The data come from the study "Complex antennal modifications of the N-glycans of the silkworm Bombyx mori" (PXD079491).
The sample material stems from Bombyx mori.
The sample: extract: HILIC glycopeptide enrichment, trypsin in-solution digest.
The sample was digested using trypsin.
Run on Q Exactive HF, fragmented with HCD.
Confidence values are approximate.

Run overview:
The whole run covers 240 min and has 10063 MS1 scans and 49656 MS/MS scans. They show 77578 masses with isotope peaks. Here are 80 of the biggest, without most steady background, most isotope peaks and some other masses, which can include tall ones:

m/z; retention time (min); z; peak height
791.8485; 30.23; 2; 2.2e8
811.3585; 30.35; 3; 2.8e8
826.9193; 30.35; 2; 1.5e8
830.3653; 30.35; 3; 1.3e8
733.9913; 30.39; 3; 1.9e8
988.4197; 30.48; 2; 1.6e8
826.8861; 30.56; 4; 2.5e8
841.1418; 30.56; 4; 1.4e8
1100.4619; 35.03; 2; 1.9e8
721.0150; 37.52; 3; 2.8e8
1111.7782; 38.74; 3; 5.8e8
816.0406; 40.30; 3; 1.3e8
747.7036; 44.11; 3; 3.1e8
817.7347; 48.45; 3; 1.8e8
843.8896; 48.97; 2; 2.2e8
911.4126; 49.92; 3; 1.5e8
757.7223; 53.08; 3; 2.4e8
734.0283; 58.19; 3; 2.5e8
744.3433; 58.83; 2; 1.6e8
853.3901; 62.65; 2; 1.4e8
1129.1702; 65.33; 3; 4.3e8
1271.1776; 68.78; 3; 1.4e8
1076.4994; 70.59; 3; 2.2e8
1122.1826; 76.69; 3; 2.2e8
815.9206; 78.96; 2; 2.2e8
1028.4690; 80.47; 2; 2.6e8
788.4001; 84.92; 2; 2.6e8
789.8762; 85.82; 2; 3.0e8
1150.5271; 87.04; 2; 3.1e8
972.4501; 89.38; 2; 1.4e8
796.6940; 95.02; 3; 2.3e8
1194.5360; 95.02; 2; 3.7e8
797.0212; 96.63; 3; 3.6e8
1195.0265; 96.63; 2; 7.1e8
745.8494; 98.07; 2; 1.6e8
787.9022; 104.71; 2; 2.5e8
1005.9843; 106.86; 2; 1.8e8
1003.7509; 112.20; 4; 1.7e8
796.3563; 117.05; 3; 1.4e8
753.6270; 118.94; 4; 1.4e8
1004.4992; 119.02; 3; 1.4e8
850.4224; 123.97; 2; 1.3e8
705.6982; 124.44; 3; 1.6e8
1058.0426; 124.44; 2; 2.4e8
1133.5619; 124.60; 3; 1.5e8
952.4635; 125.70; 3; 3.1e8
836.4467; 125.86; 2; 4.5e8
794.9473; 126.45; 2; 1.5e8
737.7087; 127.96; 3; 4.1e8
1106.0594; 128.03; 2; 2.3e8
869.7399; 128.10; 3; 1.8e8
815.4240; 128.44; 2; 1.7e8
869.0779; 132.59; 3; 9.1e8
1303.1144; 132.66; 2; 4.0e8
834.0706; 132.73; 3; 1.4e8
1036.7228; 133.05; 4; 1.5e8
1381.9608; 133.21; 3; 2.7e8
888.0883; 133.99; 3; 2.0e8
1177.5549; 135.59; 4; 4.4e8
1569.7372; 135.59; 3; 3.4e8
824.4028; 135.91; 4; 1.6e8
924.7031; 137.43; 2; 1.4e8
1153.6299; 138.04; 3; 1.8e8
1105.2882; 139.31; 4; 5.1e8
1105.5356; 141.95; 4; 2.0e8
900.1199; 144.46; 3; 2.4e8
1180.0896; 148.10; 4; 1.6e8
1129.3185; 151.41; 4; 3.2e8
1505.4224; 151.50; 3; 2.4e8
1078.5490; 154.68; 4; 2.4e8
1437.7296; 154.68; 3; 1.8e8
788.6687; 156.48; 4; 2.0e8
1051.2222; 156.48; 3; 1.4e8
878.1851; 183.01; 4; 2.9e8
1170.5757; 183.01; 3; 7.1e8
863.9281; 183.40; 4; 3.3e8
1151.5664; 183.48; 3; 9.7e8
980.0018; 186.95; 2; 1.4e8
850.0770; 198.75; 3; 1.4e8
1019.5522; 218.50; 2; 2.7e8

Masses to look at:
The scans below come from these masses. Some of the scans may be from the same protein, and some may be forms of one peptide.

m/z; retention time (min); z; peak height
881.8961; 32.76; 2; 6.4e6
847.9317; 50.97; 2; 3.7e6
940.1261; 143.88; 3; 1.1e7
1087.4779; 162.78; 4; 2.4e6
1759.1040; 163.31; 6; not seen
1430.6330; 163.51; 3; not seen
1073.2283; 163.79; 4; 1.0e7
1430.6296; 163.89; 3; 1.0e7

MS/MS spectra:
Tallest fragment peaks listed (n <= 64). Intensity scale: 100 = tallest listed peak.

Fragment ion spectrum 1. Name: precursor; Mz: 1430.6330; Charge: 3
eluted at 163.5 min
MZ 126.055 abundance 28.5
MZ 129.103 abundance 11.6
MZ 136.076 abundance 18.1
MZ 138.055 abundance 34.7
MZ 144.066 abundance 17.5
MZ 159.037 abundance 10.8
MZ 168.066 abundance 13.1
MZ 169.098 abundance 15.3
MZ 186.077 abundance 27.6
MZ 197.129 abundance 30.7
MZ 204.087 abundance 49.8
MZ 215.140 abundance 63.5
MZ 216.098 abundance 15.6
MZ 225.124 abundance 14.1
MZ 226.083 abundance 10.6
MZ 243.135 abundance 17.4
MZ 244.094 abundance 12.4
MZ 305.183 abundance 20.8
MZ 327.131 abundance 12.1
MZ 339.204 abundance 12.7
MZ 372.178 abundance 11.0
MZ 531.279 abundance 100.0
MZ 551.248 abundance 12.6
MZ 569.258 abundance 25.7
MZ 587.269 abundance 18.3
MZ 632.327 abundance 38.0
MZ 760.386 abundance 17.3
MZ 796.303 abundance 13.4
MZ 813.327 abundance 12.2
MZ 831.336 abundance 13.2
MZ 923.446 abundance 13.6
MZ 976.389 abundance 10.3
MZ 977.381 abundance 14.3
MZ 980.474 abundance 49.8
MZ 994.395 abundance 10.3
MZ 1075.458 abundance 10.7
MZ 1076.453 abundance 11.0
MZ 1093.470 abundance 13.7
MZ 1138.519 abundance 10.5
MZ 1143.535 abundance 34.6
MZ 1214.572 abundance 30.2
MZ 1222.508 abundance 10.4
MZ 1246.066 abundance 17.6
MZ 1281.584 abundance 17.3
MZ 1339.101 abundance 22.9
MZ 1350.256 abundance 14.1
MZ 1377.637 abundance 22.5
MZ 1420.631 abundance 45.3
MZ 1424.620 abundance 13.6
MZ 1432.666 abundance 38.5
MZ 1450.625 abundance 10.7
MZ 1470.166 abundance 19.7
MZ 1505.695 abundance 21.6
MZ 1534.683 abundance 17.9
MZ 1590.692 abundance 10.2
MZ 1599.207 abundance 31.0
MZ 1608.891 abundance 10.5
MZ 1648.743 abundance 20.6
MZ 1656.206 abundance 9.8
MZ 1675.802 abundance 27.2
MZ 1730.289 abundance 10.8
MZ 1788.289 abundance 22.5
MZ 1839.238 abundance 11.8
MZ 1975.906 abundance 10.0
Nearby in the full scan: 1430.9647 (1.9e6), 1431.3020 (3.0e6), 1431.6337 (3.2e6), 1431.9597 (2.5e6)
ID: EIENTEDYVEEVYDASQYHGQDGLGAYAYGYQTPESAK
Est. probability: 99%
Identified fragments: 305.18 y3; 531.28 y5; 632.33 y6; 760.39 y7; 923.45 y8; 980.47 y9; 1143.54 y10; 1214.57 y11; 1377.64 y12; 1505.70 y14; 1675.80 y16; 1975.91 y19; 1138.52 y21++; 1246.07 y23++; 1281.58 y24++; 1339.10 y25++; 1420.63 y26++; 1470.17 y27++; 1534.68 y28++; 1599.21 y29++; 1648.74 y30++; 243.14 b2; 372.18 b3; 587.27 b5; 831.34 b7; 994.40 b8; 1093.47 b9; 1222.51 b10; 1450.63 b12; 129.10 y1-H2O; 1590.69 y29-NH3++; 225.12 b2-H2O; 569.26 b5-H2O; 813.33 b7-H2O; 976.39 b8-H2O; 977.38 b8-NH3; 1075.46 b9-H2O; 1076.45 b9-NH3; 215.14 a2; 1424.62 p-H2O+++; 216.10 int(NT); 226.08 int(EN-H2O); 244.09 int(EN); 136.08 immonium Y

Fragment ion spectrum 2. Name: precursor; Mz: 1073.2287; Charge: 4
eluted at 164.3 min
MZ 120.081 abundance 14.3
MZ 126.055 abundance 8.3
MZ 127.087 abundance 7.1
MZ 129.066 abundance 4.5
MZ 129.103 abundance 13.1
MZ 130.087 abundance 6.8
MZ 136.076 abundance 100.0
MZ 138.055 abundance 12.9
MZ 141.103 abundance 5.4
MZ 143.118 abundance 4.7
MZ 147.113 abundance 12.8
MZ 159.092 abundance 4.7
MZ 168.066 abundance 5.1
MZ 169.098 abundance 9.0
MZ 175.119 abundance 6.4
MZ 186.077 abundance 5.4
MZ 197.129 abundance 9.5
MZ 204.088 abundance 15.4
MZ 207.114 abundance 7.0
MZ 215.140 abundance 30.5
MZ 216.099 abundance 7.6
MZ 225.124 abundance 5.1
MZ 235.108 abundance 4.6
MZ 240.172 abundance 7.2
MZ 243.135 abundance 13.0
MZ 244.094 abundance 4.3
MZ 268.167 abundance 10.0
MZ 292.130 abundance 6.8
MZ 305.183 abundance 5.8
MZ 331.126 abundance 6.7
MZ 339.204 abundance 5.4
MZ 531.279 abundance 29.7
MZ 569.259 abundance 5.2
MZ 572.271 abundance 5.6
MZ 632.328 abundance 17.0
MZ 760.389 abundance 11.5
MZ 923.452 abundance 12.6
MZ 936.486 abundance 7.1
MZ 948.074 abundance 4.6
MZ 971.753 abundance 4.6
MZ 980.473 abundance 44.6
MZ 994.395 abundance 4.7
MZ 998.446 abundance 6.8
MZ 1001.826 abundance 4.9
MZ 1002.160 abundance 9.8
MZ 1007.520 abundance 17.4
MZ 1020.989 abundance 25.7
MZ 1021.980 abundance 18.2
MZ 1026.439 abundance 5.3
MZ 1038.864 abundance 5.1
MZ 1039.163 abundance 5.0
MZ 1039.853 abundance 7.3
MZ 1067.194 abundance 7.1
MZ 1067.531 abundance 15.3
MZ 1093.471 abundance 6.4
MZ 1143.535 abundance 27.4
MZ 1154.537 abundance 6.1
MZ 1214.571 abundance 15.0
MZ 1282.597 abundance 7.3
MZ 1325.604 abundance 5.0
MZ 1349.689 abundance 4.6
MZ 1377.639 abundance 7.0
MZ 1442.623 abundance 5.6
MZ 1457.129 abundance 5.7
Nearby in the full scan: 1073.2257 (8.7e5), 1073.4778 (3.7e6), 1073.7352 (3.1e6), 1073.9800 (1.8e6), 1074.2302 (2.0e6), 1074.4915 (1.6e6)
Same neutral mass as scan 1, in a different charge state. The peaks in common include that scan's y5, y6, y7, y8, y9, y10, y11 and y12.
ID: EIENTEDYVEEVYDASQYHGQDGLGAYAYGYQTPESAK
Est. probability: 90%
Identified fragments: 147.11 y1; 305.18 y3; 531.28 y5; 632.33 y6; 760.39 y7; 923.45 y8; 980.47 y9; 1143.54 y10; 572.27 y10++; 1214.57 y11; 1377.64 y12; 243.14 b2; 994.40 b8; 1093.47 b9; 1457.13 b26++; 129.10 y1-H2O; 130.09 y1-NH3; 225.12 b2-H2O; 569.26 b5-H2O; 215.14 a2; 129.07 int(GA); 207.11 int(AY-CO); 216.10 int(NT); 235.11 int(AY); 244.09 int(EN); 292.13 int(QY); 136.08 immonium Y

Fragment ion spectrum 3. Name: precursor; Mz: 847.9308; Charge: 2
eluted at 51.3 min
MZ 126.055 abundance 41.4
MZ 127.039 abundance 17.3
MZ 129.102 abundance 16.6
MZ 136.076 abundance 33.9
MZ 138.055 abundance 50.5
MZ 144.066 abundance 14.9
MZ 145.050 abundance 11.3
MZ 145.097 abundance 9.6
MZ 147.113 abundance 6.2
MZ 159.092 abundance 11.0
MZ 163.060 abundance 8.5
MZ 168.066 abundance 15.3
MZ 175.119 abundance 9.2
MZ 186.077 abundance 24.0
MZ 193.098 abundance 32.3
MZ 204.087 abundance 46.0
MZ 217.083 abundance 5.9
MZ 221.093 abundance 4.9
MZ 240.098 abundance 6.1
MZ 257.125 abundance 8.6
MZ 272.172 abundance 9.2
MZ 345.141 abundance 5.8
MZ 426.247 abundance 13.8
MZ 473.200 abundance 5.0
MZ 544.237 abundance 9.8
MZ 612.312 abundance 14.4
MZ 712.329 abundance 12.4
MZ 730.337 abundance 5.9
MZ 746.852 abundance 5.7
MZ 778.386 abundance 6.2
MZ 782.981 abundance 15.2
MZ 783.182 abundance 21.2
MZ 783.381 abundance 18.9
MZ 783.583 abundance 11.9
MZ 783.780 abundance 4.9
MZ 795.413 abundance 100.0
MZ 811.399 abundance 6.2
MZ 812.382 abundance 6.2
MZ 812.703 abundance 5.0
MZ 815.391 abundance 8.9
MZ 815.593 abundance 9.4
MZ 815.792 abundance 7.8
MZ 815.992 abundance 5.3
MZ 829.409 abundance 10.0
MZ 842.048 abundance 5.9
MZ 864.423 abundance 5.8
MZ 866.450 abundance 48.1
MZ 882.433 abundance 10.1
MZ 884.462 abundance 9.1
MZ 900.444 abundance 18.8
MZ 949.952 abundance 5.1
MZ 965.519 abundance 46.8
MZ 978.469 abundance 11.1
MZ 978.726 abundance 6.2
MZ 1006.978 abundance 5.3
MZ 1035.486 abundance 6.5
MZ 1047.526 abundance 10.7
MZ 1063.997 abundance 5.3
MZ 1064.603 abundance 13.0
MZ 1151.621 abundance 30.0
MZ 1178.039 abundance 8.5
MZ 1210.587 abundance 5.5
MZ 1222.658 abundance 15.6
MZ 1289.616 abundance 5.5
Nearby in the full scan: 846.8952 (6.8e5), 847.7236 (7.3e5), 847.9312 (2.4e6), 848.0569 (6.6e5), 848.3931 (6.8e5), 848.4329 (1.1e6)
ID: SEQQASVVAPPNSQPR
Est. probability: 99%
Identified fragments: 175.12 y1; 272.17 y2; 795.41 y7; 866.45 y8; 965.52 y9; 1151.62 y11; 1222.66 y12; 217.08 b2; 345.14 b3; 473.20 b4; 544.24 b5; 730.34 b7; 829.41 b8; 900.44 b9; 778.39 y7-NH3; 712.33 b7-H2O; 811.40 b8-H2O; 812.38 b8-NH3; 882.43 b9-H2O

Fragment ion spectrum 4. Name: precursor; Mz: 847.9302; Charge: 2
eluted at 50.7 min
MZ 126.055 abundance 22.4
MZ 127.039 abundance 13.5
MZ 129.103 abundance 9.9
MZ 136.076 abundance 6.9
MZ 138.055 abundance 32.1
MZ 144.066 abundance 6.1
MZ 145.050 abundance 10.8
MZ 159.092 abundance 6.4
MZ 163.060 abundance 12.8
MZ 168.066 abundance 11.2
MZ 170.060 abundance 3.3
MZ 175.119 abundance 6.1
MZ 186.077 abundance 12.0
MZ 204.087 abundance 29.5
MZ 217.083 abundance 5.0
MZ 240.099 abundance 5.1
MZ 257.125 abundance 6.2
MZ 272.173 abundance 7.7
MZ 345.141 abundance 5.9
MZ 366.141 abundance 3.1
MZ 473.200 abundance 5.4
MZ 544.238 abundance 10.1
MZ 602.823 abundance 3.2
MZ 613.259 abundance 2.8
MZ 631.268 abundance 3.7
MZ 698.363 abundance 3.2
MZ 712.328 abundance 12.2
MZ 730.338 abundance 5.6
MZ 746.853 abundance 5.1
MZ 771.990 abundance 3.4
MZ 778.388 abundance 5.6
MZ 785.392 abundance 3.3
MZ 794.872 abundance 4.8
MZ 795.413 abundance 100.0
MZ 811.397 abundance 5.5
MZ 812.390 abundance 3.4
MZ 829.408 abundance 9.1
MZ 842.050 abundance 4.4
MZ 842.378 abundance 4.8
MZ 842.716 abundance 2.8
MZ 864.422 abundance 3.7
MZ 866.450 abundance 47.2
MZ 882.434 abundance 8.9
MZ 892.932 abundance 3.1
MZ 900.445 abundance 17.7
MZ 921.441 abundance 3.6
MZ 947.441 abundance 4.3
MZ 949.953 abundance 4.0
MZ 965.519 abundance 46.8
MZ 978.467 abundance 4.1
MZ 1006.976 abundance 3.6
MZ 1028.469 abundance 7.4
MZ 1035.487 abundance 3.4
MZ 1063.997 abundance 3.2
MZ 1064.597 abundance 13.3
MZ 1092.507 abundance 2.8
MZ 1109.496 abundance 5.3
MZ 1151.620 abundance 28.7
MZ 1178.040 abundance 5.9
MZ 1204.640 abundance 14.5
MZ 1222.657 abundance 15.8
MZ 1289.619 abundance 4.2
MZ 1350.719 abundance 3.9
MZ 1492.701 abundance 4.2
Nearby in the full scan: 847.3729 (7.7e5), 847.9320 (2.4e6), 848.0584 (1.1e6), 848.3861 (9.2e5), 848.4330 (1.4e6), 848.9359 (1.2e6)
Same precursor as scan 3. Shared peaks include that scan's b9, y1, y2, y7, y8, y9, y11 and y12.
ID: SEQQASVVAPPNSQPR
Est. probability: 99%
Identified fragments: 175.12 y1; 272.17 y2; 698.36 y6; 795.41 y7; 866.45 y8; 965.52 y9; 1064.60 y10; 1151.62 y11; 1222.66 y12; 1350.72 y13; 217.08 b2; 345.14 b3; 473.20 b4; 544.24 b5; 631.27 b6; 730.34 b7; 829.41 b8; 900.45 b9; 778.39 y7-NH3; 1204.64 y12-H2O; 602.82 y12-H2O++; 613.26 b6-H2O; 712.33 b7-H2O; 811.40 b8-H2O; 882.43 b9-H2O; 257.13 int(QQ)

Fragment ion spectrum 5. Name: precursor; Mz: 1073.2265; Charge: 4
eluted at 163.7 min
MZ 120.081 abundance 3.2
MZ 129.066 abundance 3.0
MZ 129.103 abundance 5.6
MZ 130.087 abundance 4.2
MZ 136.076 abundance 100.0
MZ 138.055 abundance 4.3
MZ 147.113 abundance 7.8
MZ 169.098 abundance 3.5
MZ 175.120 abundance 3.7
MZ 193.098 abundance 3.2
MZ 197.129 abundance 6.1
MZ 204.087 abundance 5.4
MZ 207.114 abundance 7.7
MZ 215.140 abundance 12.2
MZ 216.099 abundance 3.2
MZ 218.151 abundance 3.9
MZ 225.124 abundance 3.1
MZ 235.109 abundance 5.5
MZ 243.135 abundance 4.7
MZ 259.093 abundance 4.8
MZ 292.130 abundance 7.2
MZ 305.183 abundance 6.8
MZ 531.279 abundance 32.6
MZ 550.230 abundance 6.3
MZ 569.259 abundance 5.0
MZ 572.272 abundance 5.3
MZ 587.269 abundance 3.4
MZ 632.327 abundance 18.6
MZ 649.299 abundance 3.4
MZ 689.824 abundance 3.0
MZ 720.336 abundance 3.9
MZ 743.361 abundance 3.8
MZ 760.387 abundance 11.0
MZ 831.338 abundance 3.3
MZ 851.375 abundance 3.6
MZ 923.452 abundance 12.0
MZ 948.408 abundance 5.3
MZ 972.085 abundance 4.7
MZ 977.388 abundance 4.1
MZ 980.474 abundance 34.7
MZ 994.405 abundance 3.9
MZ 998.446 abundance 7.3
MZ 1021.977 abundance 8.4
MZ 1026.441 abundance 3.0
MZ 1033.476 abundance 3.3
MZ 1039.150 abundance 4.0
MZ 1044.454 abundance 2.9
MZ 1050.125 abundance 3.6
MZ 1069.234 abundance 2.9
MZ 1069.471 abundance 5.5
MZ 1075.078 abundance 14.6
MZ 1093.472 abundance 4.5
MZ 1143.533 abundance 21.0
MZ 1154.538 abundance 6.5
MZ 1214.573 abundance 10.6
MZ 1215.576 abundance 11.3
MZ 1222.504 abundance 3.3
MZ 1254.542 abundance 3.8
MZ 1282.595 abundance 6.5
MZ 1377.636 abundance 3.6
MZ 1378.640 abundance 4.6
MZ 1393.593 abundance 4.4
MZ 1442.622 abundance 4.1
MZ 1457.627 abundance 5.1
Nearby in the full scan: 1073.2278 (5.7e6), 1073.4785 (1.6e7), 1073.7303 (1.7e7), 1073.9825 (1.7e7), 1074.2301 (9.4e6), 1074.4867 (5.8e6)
Same neutral mass as scan 1, in a different charge state and at about the same time. Shared peaks include that scan's y5, y6, y7, y8, y9, y10, y11 and y12.
ID: EIENTEDYVEEVYDASQYHGQDGLGAYAYGYQTPESAK
Est. probability: 90%
Identified fragments: 147.11 y1; 218.15 y2; 305.18 y3; 531.28 y5; 632.33 y6; 760.39 y7; 923.45 y8; 980.47 y9; 1143.53 y10; 572.27 y10++; 1214.57 y11; 1377.64 y12; 243.14 b2; 587.27 b5; 831.34 b7; 994.41 b8; 1093.47 b9; 1222.50 b10; 129.10 y1-H2O; 130.09 y1-NH3; 743.36 y7-NH3; 225.12 b2-H2O; 569.26 b5-H2O; 215.14 a2; 129.07 int(GA); 207.11 int(AY-CO); 216.10 int(NT); 235.11 int(AY); 259.09 int(EE); 292.13 int(QY); 136.08 immonium Y; 1215.58 y11 isotope; 1378.64 y12 isotope

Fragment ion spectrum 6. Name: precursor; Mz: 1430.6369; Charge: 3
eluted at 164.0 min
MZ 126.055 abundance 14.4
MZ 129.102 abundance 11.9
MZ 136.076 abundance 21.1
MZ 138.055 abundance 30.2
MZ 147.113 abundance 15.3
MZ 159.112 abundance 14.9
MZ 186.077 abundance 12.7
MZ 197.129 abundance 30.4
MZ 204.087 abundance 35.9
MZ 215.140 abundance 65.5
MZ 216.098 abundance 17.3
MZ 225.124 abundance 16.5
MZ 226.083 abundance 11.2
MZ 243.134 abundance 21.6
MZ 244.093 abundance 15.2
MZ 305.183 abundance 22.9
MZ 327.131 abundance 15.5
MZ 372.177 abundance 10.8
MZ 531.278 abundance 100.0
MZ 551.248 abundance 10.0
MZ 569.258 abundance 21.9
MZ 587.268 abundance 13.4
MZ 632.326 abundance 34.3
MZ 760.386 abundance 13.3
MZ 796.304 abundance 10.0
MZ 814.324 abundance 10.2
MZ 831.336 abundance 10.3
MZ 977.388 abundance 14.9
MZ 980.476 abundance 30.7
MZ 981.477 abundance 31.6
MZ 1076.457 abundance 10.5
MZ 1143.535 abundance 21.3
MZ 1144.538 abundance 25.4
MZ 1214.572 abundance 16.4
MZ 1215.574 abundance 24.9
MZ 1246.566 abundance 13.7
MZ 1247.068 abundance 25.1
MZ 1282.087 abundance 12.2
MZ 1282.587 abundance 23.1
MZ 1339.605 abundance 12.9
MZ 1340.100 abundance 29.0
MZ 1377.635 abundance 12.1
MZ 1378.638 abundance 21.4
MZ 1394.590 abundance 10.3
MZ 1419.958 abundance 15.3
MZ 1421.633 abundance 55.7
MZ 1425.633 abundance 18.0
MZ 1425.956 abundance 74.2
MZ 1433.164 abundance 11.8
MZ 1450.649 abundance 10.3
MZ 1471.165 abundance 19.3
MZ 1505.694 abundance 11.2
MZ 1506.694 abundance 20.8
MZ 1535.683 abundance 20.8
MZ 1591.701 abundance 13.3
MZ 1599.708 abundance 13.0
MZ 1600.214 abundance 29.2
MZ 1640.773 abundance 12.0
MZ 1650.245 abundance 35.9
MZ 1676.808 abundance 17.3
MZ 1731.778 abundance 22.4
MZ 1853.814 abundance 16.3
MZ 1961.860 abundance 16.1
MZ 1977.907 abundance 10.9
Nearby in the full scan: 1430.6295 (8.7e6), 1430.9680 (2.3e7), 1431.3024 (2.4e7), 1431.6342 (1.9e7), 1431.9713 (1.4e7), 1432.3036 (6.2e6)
The same neutral mass as scan 2, at another charge and at about the same time. Shared peaks include scan 2's y3, y5, y6, y7, y9, y10, y11 and y12.
ID: EIENTEDYVEEVYDASQYHGQDGLGAYAYGYQTPESAK
Est. probability: 90%
Identified fragments: 147.11 y1; 305.18 y3; 531.28 y5; 632.33 y6; 760.39 y7; 980.48 y9; 1143.54 y10; 1214.57 y11; 1377.64 y12; 1505.69 y14; 243.13 b2; 372.18 b3; 587.27 b5; 831.34 b7; 129.10 y1-H2O; 225.12 b2-H2O; 569.26 b5-H2O; 215.14 a2; 136.08 immonium Y; 981.48 y9 isotope; 1144.54 y10 isotope

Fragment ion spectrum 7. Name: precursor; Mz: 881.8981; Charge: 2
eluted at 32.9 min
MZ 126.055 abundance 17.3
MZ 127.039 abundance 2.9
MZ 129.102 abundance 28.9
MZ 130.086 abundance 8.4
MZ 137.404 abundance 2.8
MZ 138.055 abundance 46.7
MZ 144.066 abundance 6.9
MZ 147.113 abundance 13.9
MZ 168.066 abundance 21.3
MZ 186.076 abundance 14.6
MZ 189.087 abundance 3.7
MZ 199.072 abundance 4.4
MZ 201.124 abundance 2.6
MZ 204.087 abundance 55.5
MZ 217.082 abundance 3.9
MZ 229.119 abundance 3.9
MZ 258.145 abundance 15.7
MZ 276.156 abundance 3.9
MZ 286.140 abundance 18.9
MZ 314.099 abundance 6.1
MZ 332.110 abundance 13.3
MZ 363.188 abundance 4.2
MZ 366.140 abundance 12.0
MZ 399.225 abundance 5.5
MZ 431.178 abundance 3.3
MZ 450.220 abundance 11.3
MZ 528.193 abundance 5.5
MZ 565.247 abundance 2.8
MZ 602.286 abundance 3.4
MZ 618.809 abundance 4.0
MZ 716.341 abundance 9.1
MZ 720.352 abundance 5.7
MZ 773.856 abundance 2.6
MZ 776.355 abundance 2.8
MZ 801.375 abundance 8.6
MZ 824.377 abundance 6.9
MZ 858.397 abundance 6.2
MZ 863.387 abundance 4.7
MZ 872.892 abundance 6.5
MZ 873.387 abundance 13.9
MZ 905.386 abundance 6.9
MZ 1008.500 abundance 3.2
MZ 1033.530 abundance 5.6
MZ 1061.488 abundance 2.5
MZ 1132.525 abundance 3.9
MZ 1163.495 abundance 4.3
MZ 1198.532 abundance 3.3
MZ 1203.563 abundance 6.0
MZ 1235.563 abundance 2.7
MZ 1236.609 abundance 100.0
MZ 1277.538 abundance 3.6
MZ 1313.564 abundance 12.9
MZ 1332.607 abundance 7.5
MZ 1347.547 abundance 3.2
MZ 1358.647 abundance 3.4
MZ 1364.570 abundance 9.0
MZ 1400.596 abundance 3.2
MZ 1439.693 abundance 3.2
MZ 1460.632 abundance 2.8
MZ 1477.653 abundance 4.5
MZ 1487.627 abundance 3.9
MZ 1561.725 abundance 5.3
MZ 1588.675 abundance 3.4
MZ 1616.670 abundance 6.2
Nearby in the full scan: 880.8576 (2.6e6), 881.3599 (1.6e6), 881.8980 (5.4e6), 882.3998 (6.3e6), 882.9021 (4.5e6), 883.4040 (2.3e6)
ID: no peptide assigned

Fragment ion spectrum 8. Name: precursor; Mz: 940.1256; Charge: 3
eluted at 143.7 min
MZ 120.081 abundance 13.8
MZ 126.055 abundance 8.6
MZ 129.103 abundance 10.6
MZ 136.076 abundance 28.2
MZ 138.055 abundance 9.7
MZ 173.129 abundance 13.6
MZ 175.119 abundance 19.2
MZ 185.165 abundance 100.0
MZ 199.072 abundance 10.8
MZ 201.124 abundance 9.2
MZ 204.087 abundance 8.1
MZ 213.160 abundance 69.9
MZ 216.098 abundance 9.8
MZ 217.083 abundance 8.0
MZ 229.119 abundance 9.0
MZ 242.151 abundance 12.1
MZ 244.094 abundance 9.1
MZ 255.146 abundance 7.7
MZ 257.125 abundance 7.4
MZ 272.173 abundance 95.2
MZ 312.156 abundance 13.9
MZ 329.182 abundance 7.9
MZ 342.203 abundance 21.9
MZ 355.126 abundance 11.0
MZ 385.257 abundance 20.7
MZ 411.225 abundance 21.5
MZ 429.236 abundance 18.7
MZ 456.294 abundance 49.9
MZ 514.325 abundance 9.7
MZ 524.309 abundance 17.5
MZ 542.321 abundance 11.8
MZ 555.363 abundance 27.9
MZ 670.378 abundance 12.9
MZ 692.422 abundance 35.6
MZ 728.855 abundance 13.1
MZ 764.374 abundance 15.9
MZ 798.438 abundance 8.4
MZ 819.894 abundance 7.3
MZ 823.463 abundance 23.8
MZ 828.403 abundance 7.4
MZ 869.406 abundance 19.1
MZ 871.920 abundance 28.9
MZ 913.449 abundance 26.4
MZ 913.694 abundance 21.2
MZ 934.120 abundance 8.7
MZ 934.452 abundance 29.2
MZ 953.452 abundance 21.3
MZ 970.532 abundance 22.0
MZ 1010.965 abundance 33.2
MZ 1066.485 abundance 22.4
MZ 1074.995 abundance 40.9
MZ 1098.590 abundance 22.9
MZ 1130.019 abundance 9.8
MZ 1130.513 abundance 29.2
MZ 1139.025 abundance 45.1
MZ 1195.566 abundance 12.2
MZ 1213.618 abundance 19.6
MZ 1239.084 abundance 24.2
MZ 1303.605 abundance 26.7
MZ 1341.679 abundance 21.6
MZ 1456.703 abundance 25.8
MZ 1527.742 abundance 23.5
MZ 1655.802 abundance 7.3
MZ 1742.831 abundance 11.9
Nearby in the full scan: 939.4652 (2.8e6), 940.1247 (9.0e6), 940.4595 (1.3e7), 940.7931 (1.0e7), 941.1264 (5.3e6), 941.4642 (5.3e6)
ID: LVESLQQDYSQADQDQFMHVAIPR
Est. probability: 99%
Identified fragments: 175.12 y1; 272.17 y2; 385.26 y3; 456.29 y4; 555.36 y5; 692.42 y6; 823.46 y7; 970.53 y8; 1098.59 y9; 1213.62 y10; 1341.68 y11; 1456.70 y12; 728.86 y12++; 1527.74 y13; 764.37 y13++; 1655.80 y14; 828.40 y14++; 1742.83 y15; 871.92 y15++; 953.45 y16++; 1010.97 y17++; 1075.00 y18++; 1139.03 y19++; 1195.57 y20++; 1239.08 y21++; 1303.61 y22++; 869.41 y22+++; 213.16 b2; 342.20 b3; 429.24 b4; 542.32 b5; 670.38 b6; 798.44 b7; 255.15 y2-NH3; 819.89 y14-NH3++; 1066.49 y18-NH3++; 1130.02 y19-H2O++; 1130.51 y19-NH3++; 411.23 b4-H2O; 524.31 b5-H2O; 185.17 a2; 514.33 a5; 934.12 p-H2O+++; 934.45 p-NH3+++; 173.13 int(SL-CO); 199.07 int(ES-H2O); 201.12 int(SL); 216.10 int(SQ); 217.08 int(ES); 229.12 int(VE); 242.15 int(LQ); 244.09 int(QD); 257.13 int(QQ); 329.18 int(SLQ); 120.08 immonium F; 136.08 immonium Y

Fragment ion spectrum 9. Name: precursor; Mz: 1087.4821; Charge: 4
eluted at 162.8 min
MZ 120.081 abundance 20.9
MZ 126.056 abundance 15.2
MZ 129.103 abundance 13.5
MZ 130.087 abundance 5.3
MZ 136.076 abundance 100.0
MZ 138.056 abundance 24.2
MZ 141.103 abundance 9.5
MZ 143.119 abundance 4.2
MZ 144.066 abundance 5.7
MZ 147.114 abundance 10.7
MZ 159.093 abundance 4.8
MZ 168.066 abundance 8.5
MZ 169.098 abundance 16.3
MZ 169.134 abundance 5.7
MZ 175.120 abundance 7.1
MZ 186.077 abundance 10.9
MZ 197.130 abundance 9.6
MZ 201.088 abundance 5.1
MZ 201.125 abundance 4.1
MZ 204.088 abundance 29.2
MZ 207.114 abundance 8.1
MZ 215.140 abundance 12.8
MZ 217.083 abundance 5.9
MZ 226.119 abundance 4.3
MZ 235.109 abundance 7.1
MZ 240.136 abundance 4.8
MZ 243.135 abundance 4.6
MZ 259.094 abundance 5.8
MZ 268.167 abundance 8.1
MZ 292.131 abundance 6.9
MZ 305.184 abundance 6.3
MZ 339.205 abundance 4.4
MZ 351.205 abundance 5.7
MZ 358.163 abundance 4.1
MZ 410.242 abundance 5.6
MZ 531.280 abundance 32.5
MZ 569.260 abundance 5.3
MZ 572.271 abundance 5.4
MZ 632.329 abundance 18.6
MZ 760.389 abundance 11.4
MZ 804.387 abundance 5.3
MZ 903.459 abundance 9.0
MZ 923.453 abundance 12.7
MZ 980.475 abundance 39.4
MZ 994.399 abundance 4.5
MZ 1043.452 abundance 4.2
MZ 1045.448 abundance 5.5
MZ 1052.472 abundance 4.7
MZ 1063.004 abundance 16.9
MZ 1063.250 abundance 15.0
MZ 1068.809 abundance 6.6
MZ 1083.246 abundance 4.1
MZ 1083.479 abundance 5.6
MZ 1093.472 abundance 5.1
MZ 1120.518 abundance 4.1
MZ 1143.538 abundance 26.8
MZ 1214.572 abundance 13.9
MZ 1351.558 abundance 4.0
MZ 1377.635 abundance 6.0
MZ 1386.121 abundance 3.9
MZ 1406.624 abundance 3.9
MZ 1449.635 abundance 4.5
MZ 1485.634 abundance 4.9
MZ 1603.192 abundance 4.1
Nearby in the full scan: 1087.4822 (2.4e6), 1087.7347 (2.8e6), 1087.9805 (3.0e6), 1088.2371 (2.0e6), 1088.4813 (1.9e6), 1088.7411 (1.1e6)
ID: none found

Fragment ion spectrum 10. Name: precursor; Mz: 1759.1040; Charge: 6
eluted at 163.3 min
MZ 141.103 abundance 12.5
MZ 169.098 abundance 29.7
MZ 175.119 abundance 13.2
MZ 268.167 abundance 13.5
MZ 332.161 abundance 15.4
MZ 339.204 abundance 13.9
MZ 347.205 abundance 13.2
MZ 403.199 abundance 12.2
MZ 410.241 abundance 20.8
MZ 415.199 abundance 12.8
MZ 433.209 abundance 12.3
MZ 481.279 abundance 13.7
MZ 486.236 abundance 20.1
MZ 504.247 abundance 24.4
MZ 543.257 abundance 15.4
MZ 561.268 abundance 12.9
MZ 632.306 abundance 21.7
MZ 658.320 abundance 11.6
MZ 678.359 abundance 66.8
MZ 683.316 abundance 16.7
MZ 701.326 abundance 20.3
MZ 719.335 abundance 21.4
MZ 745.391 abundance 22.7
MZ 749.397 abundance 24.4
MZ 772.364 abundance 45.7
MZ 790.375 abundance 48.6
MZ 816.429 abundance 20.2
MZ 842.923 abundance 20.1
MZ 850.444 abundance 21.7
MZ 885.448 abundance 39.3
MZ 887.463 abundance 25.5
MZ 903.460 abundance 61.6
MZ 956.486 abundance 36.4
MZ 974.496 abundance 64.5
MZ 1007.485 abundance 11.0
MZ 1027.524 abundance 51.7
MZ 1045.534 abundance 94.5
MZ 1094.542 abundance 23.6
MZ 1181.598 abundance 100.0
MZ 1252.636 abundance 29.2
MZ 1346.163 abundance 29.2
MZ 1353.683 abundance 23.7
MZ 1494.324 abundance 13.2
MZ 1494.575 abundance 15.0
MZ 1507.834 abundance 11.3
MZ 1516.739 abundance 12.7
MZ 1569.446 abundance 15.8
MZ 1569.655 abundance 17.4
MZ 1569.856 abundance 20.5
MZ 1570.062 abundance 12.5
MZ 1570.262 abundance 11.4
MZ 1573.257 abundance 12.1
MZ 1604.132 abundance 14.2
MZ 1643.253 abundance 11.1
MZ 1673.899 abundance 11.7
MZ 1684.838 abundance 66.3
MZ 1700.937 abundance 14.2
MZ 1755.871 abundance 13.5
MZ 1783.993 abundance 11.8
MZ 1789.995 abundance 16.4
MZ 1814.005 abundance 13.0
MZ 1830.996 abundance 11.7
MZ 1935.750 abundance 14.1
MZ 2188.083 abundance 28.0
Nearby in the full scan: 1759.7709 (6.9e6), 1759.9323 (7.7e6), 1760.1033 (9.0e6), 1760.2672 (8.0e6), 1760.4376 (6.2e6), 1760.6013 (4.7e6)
ID: unknown

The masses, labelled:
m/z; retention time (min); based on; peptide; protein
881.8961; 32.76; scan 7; not assigned; -
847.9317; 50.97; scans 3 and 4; SEQQASVVAPPNSQPR; BmorCPR148
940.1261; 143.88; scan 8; LVESLQQDYSQADQDQFMHVAIPR; sps1
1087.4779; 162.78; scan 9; not assigned; -
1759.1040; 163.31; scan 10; not assigned; -
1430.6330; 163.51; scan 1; EIENTEDYVEEVYDASQYHGQDGLGAYAYGYQTPESAK; BmorCPR148
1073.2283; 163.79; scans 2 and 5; EIENTEDYVEEVYDASQYHGQDGLGAYAYGYQTPESAK; BmorCPR148
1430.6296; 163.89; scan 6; EIENTEDYVEEVYDASQYHGQDGLGAYAYGYQTPESAK; BmorCPR148

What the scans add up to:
- Scans 1, 2, 3, 4, 5 and 6: 2 peptides of Putative cuticle protein (BmorCPR148, C0H6Z0). These scans cover residues 83-120 and 228-243 of its 363 residues.